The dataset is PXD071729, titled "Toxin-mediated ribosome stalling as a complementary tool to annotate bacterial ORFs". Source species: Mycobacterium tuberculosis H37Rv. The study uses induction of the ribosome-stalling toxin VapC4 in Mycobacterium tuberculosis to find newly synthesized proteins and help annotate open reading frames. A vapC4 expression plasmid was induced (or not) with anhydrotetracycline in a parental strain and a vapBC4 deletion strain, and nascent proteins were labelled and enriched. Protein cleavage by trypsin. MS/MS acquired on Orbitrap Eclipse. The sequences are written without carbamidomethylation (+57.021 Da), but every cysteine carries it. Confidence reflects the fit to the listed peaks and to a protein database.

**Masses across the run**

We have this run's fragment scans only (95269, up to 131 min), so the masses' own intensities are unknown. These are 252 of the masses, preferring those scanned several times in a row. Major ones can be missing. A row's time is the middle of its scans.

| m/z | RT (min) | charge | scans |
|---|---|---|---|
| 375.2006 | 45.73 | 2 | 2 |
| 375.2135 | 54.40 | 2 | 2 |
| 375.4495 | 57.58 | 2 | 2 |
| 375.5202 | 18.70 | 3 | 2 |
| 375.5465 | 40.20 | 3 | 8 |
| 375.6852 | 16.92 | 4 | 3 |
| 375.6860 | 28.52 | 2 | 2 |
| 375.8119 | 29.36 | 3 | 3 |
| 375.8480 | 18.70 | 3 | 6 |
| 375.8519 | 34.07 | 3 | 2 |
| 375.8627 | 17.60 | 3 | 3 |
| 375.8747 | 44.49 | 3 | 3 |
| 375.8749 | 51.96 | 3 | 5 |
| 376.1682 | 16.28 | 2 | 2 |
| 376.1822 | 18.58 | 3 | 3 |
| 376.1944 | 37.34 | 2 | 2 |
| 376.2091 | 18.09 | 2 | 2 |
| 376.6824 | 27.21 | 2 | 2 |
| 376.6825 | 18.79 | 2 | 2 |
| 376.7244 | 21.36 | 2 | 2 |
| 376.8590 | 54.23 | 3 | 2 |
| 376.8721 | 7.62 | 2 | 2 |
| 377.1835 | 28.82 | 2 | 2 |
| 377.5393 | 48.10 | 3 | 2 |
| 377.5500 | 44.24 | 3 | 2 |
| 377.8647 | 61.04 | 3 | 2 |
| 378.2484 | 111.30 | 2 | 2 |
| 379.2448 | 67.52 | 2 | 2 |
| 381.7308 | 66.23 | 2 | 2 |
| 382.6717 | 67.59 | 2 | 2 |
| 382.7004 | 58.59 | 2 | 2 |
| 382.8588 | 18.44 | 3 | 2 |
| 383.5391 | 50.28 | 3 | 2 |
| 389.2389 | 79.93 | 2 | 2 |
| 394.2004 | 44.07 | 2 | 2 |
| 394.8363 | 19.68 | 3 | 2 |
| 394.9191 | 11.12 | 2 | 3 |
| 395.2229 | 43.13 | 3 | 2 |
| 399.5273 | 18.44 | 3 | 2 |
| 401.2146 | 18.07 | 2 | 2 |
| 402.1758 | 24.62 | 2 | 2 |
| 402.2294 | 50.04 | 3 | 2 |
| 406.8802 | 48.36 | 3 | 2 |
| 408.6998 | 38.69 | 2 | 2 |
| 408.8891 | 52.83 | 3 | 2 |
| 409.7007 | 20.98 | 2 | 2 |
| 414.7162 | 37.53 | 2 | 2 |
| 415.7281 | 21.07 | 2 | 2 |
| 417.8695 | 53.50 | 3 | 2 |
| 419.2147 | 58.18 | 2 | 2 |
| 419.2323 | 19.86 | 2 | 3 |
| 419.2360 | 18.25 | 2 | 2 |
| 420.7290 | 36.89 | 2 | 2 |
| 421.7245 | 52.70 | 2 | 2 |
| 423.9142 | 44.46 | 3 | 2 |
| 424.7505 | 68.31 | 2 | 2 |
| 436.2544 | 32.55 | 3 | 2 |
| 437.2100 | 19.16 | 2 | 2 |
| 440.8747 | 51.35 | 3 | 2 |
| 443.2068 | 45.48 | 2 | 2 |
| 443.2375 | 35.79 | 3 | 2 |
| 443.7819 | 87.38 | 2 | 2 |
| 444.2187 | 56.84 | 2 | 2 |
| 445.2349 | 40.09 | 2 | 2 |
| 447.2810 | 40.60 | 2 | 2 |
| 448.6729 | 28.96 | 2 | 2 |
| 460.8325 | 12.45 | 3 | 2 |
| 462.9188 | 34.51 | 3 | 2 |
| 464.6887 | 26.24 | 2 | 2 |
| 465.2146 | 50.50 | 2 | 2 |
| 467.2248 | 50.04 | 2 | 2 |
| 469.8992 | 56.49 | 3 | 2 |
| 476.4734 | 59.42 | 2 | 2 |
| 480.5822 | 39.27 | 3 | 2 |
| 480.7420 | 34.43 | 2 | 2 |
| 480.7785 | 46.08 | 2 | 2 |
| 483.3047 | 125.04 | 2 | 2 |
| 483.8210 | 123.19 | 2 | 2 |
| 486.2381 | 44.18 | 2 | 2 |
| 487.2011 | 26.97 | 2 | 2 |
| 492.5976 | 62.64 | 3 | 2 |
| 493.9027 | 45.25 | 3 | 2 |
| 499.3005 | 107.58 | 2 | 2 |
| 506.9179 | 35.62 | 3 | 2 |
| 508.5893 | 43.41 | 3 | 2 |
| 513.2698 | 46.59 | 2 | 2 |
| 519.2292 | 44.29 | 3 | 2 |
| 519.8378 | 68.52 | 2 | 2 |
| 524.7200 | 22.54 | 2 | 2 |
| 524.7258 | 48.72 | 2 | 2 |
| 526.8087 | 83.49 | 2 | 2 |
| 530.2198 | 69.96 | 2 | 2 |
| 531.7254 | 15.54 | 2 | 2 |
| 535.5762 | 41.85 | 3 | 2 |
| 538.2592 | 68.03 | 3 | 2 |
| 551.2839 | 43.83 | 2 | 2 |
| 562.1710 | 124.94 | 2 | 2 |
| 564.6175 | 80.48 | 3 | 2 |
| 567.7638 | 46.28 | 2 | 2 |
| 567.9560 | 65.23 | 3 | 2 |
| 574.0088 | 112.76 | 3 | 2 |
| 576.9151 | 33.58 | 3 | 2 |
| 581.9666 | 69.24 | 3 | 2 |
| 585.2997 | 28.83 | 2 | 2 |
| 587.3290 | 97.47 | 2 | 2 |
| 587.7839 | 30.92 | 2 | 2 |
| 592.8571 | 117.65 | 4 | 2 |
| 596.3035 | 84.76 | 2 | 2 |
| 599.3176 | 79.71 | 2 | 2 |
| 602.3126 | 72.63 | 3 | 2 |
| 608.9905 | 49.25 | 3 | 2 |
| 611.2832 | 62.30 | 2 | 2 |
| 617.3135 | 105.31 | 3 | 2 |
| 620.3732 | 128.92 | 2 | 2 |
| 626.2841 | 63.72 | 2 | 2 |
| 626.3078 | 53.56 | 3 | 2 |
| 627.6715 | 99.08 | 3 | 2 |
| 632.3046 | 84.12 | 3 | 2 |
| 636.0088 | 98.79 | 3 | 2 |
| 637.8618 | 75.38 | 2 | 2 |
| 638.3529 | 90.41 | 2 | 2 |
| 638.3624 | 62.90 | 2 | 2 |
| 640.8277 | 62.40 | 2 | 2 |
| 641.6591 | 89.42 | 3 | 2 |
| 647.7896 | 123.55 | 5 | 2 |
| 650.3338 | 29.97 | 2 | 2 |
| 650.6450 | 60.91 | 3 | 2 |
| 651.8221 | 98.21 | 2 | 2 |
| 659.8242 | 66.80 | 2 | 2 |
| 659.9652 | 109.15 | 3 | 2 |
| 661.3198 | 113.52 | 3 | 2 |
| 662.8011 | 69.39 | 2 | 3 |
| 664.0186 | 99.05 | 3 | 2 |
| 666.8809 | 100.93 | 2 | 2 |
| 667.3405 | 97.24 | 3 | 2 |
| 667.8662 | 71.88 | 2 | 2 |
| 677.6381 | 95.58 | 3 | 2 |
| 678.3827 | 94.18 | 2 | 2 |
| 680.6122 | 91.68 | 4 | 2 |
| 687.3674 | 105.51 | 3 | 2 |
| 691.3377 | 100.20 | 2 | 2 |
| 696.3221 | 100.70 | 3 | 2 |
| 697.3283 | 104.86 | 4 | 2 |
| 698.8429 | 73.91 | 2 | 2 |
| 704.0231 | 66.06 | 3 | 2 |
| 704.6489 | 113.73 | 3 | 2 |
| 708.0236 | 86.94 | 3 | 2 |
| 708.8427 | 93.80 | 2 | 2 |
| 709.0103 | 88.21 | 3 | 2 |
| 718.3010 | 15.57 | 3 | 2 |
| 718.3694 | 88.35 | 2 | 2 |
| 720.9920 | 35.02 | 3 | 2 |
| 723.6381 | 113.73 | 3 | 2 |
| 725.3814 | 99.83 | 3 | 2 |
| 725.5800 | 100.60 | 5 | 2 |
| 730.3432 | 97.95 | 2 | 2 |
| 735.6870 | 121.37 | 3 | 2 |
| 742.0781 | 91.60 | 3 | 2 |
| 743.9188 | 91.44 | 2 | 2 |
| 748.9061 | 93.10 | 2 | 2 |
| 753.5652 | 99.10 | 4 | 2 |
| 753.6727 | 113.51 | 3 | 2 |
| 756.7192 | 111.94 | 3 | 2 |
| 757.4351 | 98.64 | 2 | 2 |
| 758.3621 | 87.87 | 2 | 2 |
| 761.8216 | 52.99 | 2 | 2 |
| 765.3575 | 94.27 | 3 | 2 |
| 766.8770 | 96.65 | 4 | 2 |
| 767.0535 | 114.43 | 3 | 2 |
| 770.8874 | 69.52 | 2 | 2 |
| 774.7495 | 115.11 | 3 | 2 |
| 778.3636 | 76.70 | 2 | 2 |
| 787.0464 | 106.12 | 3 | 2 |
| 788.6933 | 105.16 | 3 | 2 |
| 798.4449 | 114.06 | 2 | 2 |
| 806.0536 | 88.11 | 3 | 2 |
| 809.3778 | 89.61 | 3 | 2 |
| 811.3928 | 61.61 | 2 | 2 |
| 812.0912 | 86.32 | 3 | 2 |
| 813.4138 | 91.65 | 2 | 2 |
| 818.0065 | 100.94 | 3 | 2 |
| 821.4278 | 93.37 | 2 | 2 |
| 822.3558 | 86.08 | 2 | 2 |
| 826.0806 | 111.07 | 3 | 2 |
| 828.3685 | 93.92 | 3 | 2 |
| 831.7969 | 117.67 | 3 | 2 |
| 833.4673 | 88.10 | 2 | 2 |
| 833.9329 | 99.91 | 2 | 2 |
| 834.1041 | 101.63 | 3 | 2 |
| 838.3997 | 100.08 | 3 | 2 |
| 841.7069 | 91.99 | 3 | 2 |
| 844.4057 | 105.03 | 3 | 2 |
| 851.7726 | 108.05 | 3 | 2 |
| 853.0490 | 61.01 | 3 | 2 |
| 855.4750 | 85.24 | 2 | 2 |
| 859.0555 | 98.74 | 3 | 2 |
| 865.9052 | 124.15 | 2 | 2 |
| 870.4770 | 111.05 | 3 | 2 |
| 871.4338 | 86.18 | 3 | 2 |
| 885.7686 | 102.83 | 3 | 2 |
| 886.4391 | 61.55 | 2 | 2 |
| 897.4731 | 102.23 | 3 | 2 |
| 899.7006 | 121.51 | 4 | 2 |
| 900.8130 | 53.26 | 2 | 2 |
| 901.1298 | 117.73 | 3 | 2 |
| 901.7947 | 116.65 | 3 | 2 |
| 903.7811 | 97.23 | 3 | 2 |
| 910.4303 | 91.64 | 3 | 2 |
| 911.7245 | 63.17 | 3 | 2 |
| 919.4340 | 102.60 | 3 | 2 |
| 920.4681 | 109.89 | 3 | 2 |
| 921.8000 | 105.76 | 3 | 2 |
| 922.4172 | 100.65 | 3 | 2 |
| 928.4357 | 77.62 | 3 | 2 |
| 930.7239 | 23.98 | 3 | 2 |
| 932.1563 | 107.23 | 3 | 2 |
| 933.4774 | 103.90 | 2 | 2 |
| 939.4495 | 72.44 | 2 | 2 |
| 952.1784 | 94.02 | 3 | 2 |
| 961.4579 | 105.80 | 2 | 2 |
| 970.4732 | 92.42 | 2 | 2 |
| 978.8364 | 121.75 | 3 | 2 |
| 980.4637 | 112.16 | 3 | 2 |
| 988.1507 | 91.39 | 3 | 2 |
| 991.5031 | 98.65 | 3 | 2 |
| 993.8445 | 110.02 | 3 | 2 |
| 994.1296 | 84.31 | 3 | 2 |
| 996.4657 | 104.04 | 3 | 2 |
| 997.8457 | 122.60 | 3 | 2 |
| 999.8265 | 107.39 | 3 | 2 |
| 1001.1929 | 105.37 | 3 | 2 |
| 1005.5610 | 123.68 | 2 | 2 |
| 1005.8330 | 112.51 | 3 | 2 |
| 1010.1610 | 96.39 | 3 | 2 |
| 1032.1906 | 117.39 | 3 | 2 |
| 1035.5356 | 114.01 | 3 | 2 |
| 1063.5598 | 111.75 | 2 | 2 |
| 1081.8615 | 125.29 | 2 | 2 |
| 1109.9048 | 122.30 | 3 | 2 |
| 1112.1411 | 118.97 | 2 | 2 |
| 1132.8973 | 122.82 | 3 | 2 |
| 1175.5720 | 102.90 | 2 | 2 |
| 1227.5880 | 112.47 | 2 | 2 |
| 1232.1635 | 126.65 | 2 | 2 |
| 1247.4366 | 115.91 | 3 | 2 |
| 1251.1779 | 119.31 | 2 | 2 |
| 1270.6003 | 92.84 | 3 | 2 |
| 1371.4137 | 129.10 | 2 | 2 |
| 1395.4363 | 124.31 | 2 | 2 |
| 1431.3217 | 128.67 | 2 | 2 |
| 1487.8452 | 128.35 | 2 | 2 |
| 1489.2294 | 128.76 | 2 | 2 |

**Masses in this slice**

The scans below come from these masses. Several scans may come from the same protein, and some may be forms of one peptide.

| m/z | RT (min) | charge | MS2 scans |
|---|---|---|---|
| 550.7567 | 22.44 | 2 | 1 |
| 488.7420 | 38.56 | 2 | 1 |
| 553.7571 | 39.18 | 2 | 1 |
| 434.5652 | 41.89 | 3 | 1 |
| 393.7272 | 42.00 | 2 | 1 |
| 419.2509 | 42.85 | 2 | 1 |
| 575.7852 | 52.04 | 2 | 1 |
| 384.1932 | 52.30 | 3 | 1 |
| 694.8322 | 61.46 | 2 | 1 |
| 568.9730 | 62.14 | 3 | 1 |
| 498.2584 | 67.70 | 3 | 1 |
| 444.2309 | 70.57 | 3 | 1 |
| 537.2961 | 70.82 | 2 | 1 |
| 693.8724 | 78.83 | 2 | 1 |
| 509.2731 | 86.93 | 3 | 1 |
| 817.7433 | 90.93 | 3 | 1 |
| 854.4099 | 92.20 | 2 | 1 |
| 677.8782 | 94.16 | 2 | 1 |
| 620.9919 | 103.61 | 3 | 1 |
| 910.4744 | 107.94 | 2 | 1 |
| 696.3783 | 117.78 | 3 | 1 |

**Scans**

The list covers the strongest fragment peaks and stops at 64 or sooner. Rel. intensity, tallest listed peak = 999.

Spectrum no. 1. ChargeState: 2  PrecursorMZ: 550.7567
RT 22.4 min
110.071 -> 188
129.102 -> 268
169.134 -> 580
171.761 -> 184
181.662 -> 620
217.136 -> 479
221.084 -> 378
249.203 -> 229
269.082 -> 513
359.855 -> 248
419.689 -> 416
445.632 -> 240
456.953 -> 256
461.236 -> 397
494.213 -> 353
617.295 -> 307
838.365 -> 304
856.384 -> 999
Labelled peaks: 461.236 is y5, 856.384 is y8 +EEH, 494.213 is y9++ +M, 129.102 is y1-H2O, 838.365 is y8-H2O, 419.689 is y8-H2O++, 217.136 is a2, 110.071 is imm H
Peptide candidates:
* LMEEHAGGEK	fairly high, 90%
Protein: UPF0039 protein Rv2851c (Rv2851c, P9WFQ5)

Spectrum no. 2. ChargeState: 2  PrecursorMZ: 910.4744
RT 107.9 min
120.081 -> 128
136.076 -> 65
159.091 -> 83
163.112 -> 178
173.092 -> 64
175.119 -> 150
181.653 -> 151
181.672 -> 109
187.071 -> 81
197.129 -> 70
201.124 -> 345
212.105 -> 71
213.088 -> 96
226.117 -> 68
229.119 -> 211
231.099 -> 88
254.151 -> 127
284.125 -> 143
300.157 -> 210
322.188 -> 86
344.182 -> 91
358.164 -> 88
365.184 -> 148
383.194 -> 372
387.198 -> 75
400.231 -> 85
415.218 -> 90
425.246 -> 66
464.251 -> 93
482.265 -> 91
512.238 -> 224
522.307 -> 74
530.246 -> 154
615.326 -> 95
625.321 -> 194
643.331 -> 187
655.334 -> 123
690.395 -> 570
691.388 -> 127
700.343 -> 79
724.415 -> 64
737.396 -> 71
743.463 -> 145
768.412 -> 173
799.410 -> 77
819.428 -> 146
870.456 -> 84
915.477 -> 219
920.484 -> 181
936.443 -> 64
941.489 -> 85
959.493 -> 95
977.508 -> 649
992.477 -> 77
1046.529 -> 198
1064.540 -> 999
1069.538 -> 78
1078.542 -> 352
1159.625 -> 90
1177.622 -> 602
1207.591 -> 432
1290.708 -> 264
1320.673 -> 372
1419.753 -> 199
Labelled peaks: 175.119 is y1 +R, 322.188 is y2 +F, 522.307 is y4 +TV, 690.395 is y6 +PA, 920.484 is y8 +TE, 977.508 is y9 +G, 1064.540 is y10 +S, 1177.622 is y11 +L, 1290.708 is y12 +L, 1419.753 is y13 +E, 229.119 is b2 +DI, 300.157 is b3 +A, 530.246 is b5 +TE, 643.331 is b6 +L, 959.493 is y9-H2O, 1046.529 is y10-H2O, 383.194 is b4-H2O, 512.238 is b5-H2O, 625.321 is b6-H2O, 201.124 is a2, 173.092 is internal AT, 213.088 is internal TE-H2O, 231.099 is internal TE, 344.182 is internal TEL, 415.218 is internal IATE, 120.081 is imm F
Peptide candidates:
* DIATELLSGTEPATVFR	high, 99%
Protein: Oxygen sensor histidine kinase response regulator DevS/DosS (devS, P9WGK3)

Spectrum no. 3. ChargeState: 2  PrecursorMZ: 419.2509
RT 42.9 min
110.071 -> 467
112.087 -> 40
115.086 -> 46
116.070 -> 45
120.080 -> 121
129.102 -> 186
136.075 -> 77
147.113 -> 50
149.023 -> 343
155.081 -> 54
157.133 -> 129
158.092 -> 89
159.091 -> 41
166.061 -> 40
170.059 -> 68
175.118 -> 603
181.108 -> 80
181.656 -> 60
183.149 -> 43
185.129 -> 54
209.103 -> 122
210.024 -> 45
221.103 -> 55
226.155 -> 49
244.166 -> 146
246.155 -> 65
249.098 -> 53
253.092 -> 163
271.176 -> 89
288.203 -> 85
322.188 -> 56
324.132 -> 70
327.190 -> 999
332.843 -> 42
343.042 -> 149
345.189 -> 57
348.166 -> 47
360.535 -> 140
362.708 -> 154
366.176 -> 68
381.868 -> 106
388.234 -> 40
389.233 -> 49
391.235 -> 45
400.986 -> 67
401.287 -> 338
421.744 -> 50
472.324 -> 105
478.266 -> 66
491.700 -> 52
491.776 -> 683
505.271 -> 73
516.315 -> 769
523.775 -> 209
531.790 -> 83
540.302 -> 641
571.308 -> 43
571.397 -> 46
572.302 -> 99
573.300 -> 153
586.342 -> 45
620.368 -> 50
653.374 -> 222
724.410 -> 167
Labelled peaks: 175.118 is y1 +R, 288.203 is y2 +L, 401.287 is y3 +L, 516.315 is y4 +D, 653.374 is y5 +H, 327.190 is y5++, 724.410 is y6 +A, 362.708 is y6++, 185.129 is b2 +LA, 322.188 is b3 +H, 158.092 is y1-NH3, 271.176 is y2-NH3, 157.133 is a2, 181.108 is internal AH-CO, 209.103 is internal AH, 253.092 is internal HD, 324.132 is internal AHD, 366.176 is internal HDL, 110.071 is imm H, 112.087 is imm R-NH3
Peptide candidates:
* LAHDLLR	high, 99%
Protein: Putative cytochrome P450 140 (cyp140, P9WPL9)

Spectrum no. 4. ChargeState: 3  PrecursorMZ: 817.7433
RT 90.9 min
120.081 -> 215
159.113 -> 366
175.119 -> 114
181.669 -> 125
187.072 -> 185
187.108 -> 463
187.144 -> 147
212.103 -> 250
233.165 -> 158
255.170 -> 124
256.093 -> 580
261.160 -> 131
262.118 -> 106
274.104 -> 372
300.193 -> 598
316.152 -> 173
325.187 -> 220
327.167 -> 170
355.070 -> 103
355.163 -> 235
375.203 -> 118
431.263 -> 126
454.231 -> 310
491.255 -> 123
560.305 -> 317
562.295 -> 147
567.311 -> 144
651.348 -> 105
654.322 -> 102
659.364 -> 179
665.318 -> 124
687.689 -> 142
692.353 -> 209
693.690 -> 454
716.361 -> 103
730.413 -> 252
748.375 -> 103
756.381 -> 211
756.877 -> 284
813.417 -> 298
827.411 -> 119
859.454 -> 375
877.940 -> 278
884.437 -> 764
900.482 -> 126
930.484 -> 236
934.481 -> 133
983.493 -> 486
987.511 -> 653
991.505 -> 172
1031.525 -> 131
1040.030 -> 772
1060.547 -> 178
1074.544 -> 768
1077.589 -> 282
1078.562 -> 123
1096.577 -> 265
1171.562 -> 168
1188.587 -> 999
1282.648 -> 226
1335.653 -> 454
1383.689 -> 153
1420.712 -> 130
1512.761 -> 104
Labelled peaks: 175.119 is y1 +R, 491.255 is y5, 562.295 is y6 +A, 756.381 is y8 +GH, 827.411 is y9 +A, 884.437 is y10 +G, 983.493 is y11 +V, 1096.577 is y12 +I, 1282.648 is y14 +GE, 1383.689 is y15 +T, 692.353 is y15++, 1512.761 is y16 +E, 756.877 is y16++, 813.417 is y17++ +I, 877.940 is y18++ +E, 934.481 is y19++ +L, 991.505 is y20++ +N, 1040.030 is y21++ +P, 187.072 is b2 +AD, 274.104 is b3 +S, 1078.562 is y12-H2O, 1031.525 is y21-NH3++, 256.093 is b3-H2O, 355.163 is b4-H2O, 325.187 is internal PNL, 454.231 is internal PNLE, 567.311 is internal PNLEI
Peptide candidates:
* ADSVPNLEIETGEIVGAGHASATGR	high, 99%
Protein: Iron-sulfur cluster assembly SufBD family protein Rv1462 (Rv1462, P9WFP5) (or a close relative)

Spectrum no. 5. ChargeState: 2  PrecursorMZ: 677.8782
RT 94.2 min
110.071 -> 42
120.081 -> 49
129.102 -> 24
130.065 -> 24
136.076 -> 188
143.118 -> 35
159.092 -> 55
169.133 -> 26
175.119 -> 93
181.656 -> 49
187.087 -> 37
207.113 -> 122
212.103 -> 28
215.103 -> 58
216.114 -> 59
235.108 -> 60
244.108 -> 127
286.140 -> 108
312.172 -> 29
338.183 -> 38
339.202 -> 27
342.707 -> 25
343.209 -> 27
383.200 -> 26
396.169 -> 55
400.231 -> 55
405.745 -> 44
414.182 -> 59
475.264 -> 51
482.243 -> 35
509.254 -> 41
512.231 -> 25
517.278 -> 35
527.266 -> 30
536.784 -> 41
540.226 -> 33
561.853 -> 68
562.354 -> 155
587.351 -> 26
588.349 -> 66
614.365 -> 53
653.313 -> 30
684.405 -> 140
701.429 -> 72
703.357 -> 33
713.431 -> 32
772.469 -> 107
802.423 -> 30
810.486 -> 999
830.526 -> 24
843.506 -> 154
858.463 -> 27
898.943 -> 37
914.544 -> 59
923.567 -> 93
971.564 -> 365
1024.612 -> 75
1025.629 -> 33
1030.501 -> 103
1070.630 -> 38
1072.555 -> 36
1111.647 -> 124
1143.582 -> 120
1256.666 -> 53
Labelled peaks: 175.119 is y1 +R, 343.209 is y3 +PA, 400.231 is y4 +G, 614.365 is y6 +TL, 713.431 is y7 +V, 810.486 is y8 +P, 405.745 is y8++, 923.567 is y9 +L, 1024.612 is y10 +T, 1111.647 is y11 +S, 244.108 is b2 +GW, 383.200 is y4-NH3, 414.182 is b4-H2O, 527.266 is b5-H2O, 216.114 is a2, 339.202 is internal LGPA, 159.092 is imm W
Peptide candidates:
* GWSTLPVTLGPAR	high, 99%
Protein: Putative cytochrome P450 140 (cyp140, P9WPL9)
Apparently also in the isolation window: VDAVGAAALLSAAAR, charge 2, m/z 678.39; its peaks: 215.103 is b2, 286.140 is b3, 475.264 is y5, 588.349 is y6, 701.429 is y7, 772.469 is y8, 843.506 is y9, 914.544 is y10, 971.564 is y11, 1070.630 is y12

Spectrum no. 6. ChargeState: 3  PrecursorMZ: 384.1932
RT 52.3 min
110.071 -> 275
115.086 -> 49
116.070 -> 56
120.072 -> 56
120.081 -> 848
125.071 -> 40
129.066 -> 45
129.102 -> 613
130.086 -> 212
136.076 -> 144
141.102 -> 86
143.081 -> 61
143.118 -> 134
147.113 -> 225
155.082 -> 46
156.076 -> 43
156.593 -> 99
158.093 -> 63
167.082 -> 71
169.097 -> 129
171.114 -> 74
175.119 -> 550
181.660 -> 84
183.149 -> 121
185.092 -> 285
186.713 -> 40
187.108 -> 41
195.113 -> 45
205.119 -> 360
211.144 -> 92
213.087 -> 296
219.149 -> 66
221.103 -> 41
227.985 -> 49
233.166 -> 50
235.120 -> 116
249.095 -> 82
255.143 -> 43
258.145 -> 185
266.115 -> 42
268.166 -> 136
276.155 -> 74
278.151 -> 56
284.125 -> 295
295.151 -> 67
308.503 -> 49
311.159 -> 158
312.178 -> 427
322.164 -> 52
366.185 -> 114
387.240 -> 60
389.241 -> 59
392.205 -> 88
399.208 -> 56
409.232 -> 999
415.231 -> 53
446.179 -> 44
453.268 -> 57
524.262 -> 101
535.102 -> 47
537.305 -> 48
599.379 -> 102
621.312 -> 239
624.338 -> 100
Labelled peaks: 175.119 is y1 +R, 312.178 is y2 +H, 156.593 is y2++, 409.232 is y3 +P, 205.119 is y3++, 524.262 is y4 +D, 621.312 is y5 +P, 311.159 is y5++, 213.087 is b2 +DP, 284.125 is b3 +A, 158.093 is y1-NH3, 295.151 is y2-NH3, 392.205 is y3-NH3, 266.115 is b3-H2O, 185.092 is a2, 141.102 is internal PA-CO, 143.118 is internal AV-CO, 169.097 is internal PA, 171.114 is internal AV, 235.120 is internal PH, 268.166 is internal PAV, 110.071 is imm H, 120.081 is imm F
Peptide candidates:
* DPAVFPDPHR	high, 99%
Protein: Putative cytochrome P450 140 (cyp140, P9WPL9)

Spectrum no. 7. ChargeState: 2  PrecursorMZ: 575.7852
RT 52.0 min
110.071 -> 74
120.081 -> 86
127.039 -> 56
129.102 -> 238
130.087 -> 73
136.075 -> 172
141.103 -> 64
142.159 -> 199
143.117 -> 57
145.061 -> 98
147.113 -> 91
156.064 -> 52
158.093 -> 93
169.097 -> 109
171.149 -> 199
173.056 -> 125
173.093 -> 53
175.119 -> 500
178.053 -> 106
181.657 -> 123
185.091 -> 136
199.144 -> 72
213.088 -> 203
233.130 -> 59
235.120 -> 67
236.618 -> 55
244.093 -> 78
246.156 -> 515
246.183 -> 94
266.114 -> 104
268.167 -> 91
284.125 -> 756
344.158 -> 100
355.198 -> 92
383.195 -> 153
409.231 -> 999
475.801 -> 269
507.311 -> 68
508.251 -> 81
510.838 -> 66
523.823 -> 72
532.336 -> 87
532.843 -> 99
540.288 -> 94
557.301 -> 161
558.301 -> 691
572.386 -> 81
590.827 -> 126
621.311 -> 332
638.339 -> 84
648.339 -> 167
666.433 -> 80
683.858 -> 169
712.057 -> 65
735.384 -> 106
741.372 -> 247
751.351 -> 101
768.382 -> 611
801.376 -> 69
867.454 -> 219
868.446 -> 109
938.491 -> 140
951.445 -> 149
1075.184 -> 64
The same neutral mass as scan 6, at another charge and at about the same time. Recurring here: that scan's b2, b3, y1, y3 and y5.
Labelled peaks: 175.119 is y1 +R, 409.231 is y3 +PH, 621.311 is y5 +PD, 768.382 is y6 +F, 867.454 is y7 +V, 938.491 is y8 +A, 213.088 is b2 +DP, 284.125 is b3 +A, 383.195 is b4 +V, 158.093 is y1-NH3, 751.351 is y6-NH3, 266.114 is b3-H2O, 185.091 is a2, 355.198 is a4, 141.103 is internal PA-CO, 169.097 is internal PA, 235.120 is internal PH, 268.167 is internal PAV, 110.071 is imm H, 120.081 is imm F
Peptide candidates:
* DPAVFPDPHR	high, 99%
Protein: Putative cytochrome P450 140 (cyp140, P9WPL9)

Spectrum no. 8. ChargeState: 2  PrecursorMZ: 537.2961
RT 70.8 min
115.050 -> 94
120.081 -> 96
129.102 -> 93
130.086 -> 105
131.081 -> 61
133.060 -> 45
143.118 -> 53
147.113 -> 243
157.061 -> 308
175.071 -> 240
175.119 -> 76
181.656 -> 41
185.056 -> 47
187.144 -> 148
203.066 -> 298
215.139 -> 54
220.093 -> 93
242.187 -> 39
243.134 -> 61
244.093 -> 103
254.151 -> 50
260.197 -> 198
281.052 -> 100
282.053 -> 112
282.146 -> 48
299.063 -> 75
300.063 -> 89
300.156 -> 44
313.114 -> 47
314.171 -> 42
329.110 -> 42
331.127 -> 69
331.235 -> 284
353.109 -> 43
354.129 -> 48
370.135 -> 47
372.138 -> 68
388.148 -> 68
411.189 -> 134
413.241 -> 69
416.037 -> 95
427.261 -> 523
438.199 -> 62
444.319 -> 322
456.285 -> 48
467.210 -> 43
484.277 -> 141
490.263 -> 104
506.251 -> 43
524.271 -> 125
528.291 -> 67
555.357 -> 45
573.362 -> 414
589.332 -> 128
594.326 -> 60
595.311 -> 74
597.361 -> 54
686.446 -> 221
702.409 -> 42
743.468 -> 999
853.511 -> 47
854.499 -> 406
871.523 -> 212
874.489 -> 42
Labelled peaks: 147.113 is y1 +K, 260.197 is y2 +L, 331.235 is y3 +A, 444.319 is y4 +L, 573.362 is y5 +E, 686.446 is y6 +L, 743.468 is y7 +G, 871.523 is y8 +Q, 203.066 is b2 +SD, 331.127 is b3 +Q, 388.148 is b4 +G, 129.102 is y1-H2O, 130.086 is y1-NH3, 242.187 is y2-H2O, 853.511 is y8-H2O, 854.499 is y8-NH3, 427.261 is y8-H2O++, 185.056 is b2-H2O, 313.114 is b3-H2O, 370.135 is b4-H2O, 175.071 is a2, 528.291 is prec-H2O++, 215.139 is internal LE-CO, 243.134 is internal LE, 244.093 is internal DQ, 282.146 is internal GLE-H2O, 300.156 is internal GLE, 314.171 is internal ELA, 413.241 is internal GLEL
Peptide candidates:
* SDQGLELALK	high, 99%
Protein: Alpha-methylacyl-CoA racemase (mcr, O06543)

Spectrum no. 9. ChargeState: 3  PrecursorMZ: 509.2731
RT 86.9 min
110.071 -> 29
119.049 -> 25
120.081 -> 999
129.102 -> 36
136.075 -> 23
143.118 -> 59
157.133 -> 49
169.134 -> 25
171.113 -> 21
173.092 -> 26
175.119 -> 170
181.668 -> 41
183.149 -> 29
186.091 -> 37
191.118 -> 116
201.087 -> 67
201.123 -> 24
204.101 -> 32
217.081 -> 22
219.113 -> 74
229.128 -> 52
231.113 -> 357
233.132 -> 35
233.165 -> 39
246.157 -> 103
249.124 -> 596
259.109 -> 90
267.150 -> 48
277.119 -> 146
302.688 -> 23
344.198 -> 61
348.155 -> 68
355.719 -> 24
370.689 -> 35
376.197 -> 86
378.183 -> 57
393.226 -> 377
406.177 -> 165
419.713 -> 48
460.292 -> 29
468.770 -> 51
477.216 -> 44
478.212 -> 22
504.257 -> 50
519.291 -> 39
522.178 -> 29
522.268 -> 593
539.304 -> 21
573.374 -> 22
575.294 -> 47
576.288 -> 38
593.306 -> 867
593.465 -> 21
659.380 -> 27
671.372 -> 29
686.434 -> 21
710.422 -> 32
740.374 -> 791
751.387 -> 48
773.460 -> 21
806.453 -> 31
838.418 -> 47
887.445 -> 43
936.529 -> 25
Labelled peaks: 175.119 is y1 +R, 460.292 is y4 +ATL, 573.374 is y5 +L, 710.422 is y6 +H, 355.719 is y6++, 936.529 is y8 +PE, 468.770 is y8++, 519.291 is y9++ +T, 233.132 is a2, 110.071 is imm H
Peptide candidates:
* M(+15.99)LLDTPEHLATLR	fairly high, 90%
Protein: Putative cytochrome P450 140 (cyp140, P9WPL9)
Apparently also in the isolation window: EFFAEFAR, charge 2, m/z 508.75; its peaks: 246.157 is y2, 277.119 is b2, 393.226 is y3, 522.268 is y4, 593.306 is y5, 740.374 is y6, 887.445 is y7

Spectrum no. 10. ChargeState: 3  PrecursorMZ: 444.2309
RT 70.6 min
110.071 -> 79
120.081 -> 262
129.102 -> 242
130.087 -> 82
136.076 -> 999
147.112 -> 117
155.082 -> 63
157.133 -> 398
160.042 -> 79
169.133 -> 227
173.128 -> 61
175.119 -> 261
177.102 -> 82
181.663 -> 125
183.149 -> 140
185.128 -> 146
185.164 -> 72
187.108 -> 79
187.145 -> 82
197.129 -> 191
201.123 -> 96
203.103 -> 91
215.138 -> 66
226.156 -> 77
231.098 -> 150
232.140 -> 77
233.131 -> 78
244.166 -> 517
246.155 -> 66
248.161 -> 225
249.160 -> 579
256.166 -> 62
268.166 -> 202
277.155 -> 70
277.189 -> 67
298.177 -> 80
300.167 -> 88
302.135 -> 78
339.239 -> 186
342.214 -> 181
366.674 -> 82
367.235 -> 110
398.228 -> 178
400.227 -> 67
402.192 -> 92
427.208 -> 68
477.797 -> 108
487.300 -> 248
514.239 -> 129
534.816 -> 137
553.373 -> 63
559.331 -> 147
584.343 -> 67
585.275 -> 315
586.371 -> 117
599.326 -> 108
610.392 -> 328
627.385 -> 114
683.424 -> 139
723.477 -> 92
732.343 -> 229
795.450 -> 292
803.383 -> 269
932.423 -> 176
Labelled peaks: 175.119 is y1 +R, 427.208 is y3 +HD, 514.239 is y4 +S, 585.275 is y5 +A, 732.343 is y6 +F, 366.674 is y6++, 803.383 is y7 +A, 402.192 is y7++, 932.423 is y8 +E, 185.128 is b2 +AL, 157.133 is a2, 302.135 is internal TEA, 110.071 is imm H, 120.081 is imm F
Peptide candidates:
* ALLTEAFASHDR	high, 99%
Protein: Alpha-methylacyl-CoA racemase (mcr, O06543)

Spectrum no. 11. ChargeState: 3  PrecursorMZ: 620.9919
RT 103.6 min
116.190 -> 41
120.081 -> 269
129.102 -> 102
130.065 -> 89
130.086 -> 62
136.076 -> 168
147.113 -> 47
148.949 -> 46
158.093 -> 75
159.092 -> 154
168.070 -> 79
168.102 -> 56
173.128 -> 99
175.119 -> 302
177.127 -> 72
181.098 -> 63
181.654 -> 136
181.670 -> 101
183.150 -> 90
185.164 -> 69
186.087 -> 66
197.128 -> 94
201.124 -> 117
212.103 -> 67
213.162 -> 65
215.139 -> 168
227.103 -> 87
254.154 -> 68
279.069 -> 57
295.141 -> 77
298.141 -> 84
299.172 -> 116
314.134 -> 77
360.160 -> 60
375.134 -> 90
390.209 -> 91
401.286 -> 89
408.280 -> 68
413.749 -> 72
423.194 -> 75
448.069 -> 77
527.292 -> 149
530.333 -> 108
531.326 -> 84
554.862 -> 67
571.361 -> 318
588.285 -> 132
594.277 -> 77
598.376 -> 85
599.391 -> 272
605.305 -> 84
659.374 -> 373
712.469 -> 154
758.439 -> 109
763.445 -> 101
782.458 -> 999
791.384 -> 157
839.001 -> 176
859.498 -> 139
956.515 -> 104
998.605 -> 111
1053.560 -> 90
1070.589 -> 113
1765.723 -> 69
Labelled peaks: 175.119 is y1 +R, 401.286 is y3 +IL, 530.333 is y4 +E, 659.374 is y5 +E, 758.439 is y6 +V, 859.498 is y7 +T, 1070.589 is y9 +PN, 605.305 is b5, 791.384 is b6 +W, 158.093 is y1-NH3, 956.515 is y8-NH3, 1053.560 is y9-NH3, 527.292 is y9-NH3++, 588.285 is b5-NH3, 159.092 is imm W
Peptide candidates:
* QHPELWPNTVEEILR	high, 99%
Protein: Putative cytochrome P450 140 (cyp140, P9WPL9)

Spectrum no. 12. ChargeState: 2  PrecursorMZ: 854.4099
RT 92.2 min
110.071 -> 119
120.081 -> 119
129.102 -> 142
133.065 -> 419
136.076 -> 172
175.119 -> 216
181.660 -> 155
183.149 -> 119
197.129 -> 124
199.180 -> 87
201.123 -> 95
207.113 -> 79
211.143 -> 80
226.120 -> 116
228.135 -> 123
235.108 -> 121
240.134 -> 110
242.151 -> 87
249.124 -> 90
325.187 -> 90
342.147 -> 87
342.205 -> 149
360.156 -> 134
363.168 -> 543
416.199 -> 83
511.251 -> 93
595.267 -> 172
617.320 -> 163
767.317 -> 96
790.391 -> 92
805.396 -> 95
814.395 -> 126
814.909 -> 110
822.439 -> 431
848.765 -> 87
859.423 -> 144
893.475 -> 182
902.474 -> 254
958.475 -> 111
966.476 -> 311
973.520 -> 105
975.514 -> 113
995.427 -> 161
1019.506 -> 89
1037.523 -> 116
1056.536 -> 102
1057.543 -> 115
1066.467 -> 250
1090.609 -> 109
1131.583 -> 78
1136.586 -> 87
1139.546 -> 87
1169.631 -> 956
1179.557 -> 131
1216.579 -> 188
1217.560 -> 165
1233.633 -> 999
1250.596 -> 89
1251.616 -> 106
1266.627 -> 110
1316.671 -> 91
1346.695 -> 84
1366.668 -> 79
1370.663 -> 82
Labelled peaks: 175.119 is y1 +R, 595.267 is y4 +YPC, 767.317 is y6 +GD, 995.427 is y8 +EV, 1066.467 is y9 +A, 1179.557 is y10 +L, 1250.596 is y11 +A, 199.180 is a2, 136.076 is imm Y
Peptide candidates:
* LLCAALAEVGDYPCR	fairly high, 90%
Protein: UPF0039 protein Rv2851c (Rv2851c, P9WFQ5)
Apparently also in the isolation window: EFTLCYAPTINSYK, charge 2, m/z 853.91; its peaks: 511.251 is y4, 822.439 is y7, 893.475 is y8, 1056.536 is y9, 1216.579 is y10

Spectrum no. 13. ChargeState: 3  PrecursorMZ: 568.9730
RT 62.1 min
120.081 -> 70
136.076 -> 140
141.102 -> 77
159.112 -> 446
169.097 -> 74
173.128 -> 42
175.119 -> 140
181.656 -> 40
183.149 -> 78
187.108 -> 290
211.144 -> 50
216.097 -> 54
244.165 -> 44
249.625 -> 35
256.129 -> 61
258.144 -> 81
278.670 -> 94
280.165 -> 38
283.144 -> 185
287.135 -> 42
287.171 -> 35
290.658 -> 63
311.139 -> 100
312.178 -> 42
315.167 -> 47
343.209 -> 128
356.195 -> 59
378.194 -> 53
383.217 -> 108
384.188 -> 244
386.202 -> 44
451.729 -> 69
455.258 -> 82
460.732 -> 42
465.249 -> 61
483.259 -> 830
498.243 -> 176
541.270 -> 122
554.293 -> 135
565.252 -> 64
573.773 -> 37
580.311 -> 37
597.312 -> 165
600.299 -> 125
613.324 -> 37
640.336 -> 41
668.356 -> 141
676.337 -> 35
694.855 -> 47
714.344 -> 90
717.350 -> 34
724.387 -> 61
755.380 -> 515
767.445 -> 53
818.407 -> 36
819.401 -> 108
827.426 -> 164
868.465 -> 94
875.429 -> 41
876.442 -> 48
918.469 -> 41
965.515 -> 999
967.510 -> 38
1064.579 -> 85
Labelled peaks: 175.119 is y1 +R, 312.178 is y2 +H, 383.217 is y3 +A, 498.243 is y4 +D, 249.625 is y4++, 597.312 is y5 +V, 755.380 is y7 +SA, 378.194 is y7++, 868.465 is y8 +I, 965.515 is y9 +P, 483.259 is y9++, 1064.579 is y10 +V, 640.336 is y13++ +SGA, 724.387 is y15++ +PA, 187.108 is b2 +SV, 258.144 is b3 +A, 169.097 is b2-H2O, 159.112 is a2, 183.149 is internal PI-CO, 211.144 is internal PI, 216.097 is internal ASG, 256.129 is internal PAS, 287.135 is internal ASGA, 315.167 is internal SGAV, 384.188 is internal PASGA
Peptide candidates:
* SVAPASGAVPISAVDAHR	high, 99%
Protein: DNA repair protein RadA (radA, P9WHJ9)

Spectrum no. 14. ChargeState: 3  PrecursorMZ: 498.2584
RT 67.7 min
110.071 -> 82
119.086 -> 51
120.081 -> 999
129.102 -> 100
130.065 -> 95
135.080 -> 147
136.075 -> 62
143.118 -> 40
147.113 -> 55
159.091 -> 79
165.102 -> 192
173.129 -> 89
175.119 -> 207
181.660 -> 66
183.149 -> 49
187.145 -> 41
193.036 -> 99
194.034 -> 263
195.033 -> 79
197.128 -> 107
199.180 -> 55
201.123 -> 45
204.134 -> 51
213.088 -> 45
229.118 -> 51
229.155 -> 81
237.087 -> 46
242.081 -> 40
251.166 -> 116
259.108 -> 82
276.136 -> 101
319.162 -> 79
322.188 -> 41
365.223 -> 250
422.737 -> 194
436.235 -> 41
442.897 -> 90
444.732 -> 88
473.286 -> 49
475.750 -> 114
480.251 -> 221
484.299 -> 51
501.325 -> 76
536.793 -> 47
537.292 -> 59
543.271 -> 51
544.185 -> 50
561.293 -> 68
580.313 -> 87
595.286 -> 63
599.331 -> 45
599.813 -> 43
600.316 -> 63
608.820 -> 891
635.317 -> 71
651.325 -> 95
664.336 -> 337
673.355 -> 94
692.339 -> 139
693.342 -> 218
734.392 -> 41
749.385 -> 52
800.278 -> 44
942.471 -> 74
Labelled peaks: none made
Peptide candidates: no confident match

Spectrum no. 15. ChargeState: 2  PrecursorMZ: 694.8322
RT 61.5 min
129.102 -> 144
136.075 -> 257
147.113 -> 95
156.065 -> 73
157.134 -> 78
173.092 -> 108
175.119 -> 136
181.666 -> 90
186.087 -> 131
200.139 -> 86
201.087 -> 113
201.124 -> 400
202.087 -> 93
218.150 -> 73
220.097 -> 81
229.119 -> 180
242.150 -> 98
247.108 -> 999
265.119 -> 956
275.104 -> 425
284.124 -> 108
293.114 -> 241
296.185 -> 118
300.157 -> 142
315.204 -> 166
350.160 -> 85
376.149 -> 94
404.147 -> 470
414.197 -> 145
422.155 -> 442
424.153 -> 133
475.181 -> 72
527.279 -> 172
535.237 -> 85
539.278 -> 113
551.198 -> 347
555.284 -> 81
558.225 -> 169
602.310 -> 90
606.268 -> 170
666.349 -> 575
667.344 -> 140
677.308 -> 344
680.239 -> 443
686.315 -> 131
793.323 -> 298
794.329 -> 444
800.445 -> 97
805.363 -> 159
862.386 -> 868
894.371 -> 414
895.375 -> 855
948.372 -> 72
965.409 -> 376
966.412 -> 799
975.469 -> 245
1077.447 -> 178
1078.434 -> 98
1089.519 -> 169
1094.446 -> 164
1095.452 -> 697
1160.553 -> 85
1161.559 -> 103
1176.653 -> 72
Labelled peaks: 175.119 is y1 +R, 535.237 is y4 +EAC, 606.268 is y5 +A, 677.308 is y6 +A, 805.363 is y7 +Q, 862.386 is y8 +G, 975.469 is y9 +L, 1089.519 is y10 +N, 1160.553 is y11 +A, 229.119 is b2 +DI, 300.157 is b3 +A, 414.197 is b4 +N, 527.279 is b5 +L, 201.124 is a2, 686.315 is prec-NH3++, 1161.559 is y11 isotope
Peptide candidates:
* DIANLGQAAEACR	high, 99%
Protein: Probable transcriptional repressor protein (Rv1049, I6Y5H3)

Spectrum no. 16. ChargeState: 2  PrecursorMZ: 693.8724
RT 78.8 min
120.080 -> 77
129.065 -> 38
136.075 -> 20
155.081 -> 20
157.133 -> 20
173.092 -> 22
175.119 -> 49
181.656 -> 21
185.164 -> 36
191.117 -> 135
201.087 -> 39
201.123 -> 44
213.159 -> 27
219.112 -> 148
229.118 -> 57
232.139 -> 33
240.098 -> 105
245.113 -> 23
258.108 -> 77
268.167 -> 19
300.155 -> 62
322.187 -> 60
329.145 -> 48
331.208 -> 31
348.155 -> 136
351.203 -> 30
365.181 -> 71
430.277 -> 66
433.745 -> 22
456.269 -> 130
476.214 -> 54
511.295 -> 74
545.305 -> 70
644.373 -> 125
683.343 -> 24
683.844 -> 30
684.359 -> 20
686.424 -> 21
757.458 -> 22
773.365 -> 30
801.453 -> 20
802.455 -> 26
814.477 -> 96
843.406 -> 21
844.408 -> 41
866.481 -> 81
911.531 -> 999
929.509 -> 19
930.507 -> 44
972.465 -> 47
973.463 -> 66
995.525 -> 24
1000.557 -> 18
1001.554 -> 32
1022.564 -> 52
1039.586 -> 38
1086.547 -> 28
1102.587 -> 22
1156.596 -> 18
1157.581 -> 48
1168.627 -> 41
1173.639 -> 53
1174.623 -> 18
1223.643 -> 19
Labelled peaks: 175.119 is y1 +R, 232.139 is y2 +G, 331.208 is y3 +V, 430.277 is y4 +V, 545.305 is y5 +D, 644.373 is y6 +V, 757.458 is y7 +I, 814.477 is y8 +G, 911.531 is y9 +P, 456.269 is y9++, 1039.586 is y10 +Q, 1168.627 is y11 +E, 219.112 is b2 +FA, 348.155 is b3 +E, 476.214 is b4 +Q, 1022.564 is y10-NH3, 511.295 is y10-H2O++, 191.117 is a2, 155.081 is internal PG, 173.092 is internal AE-CO, 185.164 is internal IV-CO, 201.087 is internal AE, 213.159 is internal IV, 240.098 is internal EQ-H2O, 258.108 is internal EQ, 268.167 is internal PGI, 120.080 is imm F
Peptide candidates:
* FAEQPGIVDVVGR	high, 99%
Protein: Putative cytochrome P450 140 (cyp140, P9WPL9)
Apparently also in the isolation window: VNDTADEIDLEPVSHSALR, charge 3, m/z 694.34; its peaks: 329.145 is b3, 866.481 is y8, 995.525 is y9, 1223.643 is y11

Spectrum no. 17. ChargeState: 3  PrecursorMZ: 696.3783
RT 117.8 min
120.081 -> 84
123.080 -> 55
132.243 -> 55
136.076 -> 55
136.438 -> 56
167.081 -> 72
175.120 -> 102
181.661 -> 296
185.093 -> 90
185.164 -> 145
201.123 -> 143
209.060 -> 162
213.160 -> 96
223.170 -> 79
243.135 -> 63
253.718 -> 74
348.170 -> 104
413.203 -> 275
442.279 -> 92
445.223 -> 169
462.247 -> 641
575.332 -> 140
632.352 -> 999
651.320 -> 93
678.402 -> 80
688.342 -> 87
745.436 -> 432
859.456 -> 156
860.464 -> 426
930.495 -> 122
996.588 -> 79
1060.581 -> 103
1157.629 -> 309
Labelled peaks: 175.120 is y1 +R, 462.247 is y3 +PW(+3.99), 575.332 is y4 +I, 632.352 is y5 +G, 745.436 is y6 +I, 860.464 is y7 +D, 1060.581 is y9 +SL, 1157.629 is y10 +P, 213.160 is b2 +VL, 859.456 is b8, 930.495 is b9 +A, 348.170 is y2-NH3, 445.223 is y3-NH3, 185.164 is a2, 167.081 is internal PS-H2O, 185.093 is internal PS, 201.123 is internal SL, 243.135 is internal LE, 413.203 is internal PSLD, 120.081 is imm F
Peptide candidates:
* VLEFGELAAPSLDIGIPW(+3.99)R	fairly high, 90%
Protein: Putative cytochrome P450 140 (cyp140, P9WPL9)

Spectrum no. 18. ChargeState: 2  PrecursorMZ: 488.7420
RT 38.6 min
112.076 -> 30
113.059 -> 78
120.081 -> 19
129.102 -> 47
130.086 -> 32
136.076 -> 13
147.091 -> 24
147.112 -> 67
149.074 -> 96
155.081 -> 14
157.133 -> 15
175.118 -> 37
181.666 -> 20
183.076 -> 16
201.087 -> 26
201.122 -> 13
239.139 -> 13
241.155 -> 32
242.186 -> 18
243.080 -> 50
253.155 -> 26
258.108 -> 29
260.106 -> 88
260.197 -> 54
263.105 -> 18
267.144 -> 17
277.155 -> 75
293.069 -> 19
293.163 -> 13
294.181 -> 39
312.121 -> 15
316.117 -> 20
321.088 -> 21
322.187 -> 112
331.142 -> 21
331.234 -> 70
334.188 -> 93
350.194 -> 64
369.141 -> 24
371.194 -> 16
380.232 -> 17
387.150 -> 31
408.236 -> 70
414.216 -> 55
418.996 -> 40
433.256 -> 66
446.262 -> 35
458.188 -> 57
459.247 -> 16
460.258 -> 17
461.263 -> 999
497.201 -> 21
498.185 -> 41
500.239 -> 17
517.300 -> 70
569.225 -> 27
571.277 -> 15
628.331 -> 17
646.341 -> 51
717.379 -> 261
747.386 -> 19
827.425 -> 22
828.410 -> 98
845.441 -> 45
Labelled peaks: 147.112 is y1 +K, 260.197 is y2 +L, 331.234 is y3 +A, 446.262 is y4 +D, 517.300 is y5 +A, 646.341 is y6 +E, 717.379 is y7 +A, 845.441 is y8 +Q, 260.106 is b2 +MQ, 331.142 is b3 +A, 129.102 is y1-H2O, 130.086 is y1-NH3, 242.186 is y2-H2O, 628.331 is y6-H2O, 827.425 is y8-H2O, 828.410 is y8-NH3, 414.216 is y8-H2O++, 243.080 is b2-NH3, 258.108 is internal ADA, 316.117 is internal EAD, 371.194 is internal ADAL, 387.150 is internal AEAD
Peptide candidates:
* MQAEADALK	high, 99%
Protein: Encapsulin nanocompartment protein Rv1762c (Rv1762c, O06797)

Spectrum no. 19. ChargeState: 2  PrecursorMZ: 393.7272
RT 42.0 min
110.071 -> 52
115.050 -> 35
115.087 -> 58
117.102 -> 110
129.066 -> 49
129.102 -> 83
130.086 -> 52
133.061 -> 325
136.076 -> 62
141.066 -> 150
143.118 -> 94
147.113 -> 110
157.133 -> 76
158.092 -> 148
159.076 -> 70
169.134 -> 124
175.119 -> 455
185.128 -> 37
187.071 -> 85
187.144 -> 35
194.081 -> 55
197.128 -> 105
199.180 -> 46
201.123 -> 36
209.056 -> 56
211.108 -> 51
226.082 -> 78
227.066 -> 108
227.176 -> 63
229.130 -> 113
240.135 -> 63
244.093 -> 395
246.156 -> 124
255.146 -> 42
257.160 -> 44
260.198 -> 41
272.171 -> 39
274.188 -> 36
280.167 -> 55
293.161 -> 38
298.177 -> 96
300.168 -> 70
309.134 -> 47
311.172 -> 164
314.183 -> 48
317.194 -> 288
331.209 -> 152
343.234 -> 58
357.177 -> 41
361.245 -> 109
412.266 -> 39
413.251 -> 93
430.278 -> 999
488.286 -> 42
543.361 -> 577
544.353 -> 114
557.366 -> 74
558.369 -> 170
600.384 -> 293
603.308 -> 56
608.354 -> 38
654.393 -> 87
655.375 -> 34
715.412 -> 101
Labelled peaks: 175.119 is y1 +R, 246.156 is y2 +A, 317.194 is y3 +A, 430.278 is y4 +L, 543.361 is y5 +L, 244.093 is b2 +DQ, 357.177 is b3 +L, 158.092 is y1-NH3, 229.130 is y2-NH3, 300.168 is y3-NH3, 412.266 is y4-H2O, 413.251 is y4-NH3, 654.393 is y6-NH3, 226.082 is b2-H2O, 227.066 is b2-NH3, 157.133 is internal LA-CO, 185.128 is internal LA, 199.180 is internal LL-CO, 227.176 is internal LL
Peptide candidates:
* DQLLAAR	medium, 80%
* other	very low, 20%

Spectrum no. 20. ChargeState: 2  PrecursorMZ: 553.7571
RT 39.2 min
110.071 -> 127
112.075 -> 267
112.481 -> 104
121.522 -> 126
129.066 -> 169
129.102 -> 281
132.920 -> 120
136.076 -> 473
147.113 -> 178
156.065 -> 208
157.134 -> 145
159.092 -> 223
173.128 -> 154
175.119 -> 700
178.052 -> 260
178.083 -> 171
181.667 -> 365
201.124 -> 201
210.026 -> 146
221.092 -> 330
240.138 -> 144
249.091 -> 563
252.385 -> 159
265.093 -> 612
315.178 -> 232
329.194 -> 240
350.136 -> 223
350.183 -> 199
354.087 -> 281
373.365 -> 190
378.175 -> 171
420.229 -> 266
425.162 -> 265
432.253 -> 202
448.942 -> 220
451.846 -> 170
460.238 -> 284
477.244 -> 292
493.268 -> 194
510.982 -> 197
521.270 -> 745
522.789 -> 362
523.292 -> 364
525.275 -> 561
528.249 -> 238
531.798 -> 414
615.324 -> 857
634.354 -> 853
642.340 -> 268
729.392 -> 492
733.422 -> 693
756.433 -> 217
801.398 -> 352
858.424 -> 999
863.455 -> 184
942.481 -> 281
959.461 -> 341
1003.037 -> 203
Labelled peaks: 175.119 is y1 +R, 329.194 is y3 +GP, 615.324 is y6 +GQT, 801.398 is y7 +W, 858.424 is y8 +G, 959.461 is y9 +T, 249.091 is b2 +M(+15.99)T, 221.092 is a2, 159.092 is imm W
Peptide candidates:
* M(+15.99)TGWGQTGPR	high, 99%
Protein: Alpha-methylacyl-CoA racemase (mcr, O06543)

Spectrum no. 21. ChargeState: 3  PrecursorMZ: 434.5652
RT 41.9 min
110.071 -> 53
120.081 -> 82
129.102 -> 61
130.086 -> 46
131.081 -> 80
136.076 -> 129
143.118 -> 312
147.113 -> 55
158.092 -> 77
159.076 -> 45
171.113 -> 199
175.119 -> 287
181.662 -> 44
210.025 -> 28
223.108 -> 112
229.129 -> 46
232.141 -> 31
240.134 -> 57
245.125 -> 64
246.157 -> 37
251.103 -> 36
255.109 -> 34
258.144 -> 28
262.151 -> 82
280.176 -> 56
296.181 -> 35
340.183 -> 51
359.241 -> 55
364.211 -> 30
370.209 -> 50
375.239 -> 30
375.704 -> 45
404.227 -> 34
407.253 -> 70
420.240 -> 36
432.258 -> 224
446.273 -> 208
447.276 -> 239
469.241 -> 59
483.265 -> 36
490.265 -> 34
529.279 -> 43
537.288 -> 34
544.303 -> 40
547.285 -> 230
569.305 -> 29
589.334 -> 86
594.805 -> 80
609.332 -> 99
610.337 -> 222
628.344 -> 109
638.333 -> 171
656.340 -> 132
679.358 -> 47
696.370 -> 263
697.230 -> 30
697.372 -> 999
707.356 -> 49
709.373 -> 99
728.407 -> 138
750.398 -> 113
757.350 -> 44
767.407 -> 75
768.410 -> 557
Labelled peaks: 175.119 is y1 +R, 262.151 is y2 +S, 375.239 is y3 +I, 432.258 is y4 +G, 547.285 is y5 +D, 537.288 is y10++, 594.805 is y11++ +D, 569.305 is b5, 656.340 is b6 +S, 158.092 is y1-NH3, 245.125 is y2-NH3, 529.279 is y5-H2O, 628.344 is y6-H2O, 638.333 is b6-H2O
Peptide candidates:
* IDRPSSVDGISR	high, 99%
Protein: Alpha-methylacyl-CoA racemase (mcr, O06543)
Apparently also in the isolation window: VASYSLAR, charge 2, m/z 433.74; its peaks: 171.113 is b2, 246.157 is y2, 258.144 is b3, 359.241 is y3, 446.273 is y4, 609.332 is y5, 696.370 is y6, 767.407 is y7

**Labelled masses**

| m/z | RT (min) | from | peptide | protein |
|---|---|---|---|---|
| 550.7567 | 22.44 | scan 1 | LMEEHAGGEK | Rv2851c |
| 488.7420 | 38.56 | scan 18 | MQAEADALK | Rv1762c |
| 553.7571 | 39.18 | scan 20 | M(+15.99)TGWGQTGPR | mcr |
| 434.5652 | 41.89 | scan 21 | IDRPSSVDGISR | mcr |
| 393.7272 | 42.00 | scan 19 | DQLLAAR (uncertain) | - |
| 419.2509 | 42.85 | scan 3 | LAHDLLR | cyp140 |
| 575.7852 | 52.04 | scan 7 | DPAVFPDPHR | cyp140 |
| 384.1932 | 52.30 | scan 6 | DPAVFPDPHR | cyp140 |
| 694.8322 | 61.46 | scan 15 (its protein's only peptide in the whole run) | DIANLGQAAEACR | Probable transcriptional repressor protein (I6Y5H3) (rests on one peptide) |
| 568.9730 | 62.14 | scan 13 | SVAPASGAVPISAVDAHR | radA |
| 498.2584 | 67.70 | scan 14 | not assigned | - |
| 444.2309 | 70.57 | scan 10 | ALLTEAFASHDR | mcr |
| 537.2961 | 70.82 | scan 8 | SDQGLELALK | mcr |
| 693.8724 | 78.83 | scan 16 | FAEQPGIVDVVGR | cyp140 |
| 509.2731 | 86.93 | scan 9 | M(+15.99)LLDTPEHLATLR | cyp140 |
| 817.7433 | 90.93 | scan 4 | ADSVPNLEIETGEIVGAGHASATGR | Rv1462 (or a close relative) |
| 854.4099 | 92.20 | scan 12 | LLCAALAEVGDYPCR | Rv2851c |
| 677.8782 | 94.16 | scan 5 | GWSTLPVTLGPAR | cyp140 |
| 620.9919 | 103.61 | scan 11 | QHPELWPNTVEEILR | cyp140 |
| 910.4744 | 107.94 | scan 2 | DIATELLSGTEPATVFR | devS |
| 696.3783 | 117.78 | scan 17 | VLEFGELAAPSLDIGIPW(+3.99)R | cyp140 |

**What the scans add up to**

- Scans 1 and 12: 2 peptides of UPF0039 protein Rv2851c (Rv2851c, P9WFQ5). These scans cover residues 67-76 and 98-112 of its 156 residues.
- Scans 3, 5, 6, 7, 9, 11, 16 and 17: 7 peptides of Putative cytochrome P450 140 (cyp140, P9WPL9). These scans cover residues 68-74, 153-165, 189-207, 285-312, 351-360 and 421-433 of its 438 residues.
- Scans 8, 10, 20 and 21: 4 peptides of Alpha-methylacyl-CoA racemase (mcr, O06543). These scans cover residues 36-47, 63-72, 111-120 and 273-284 of its 360 residues.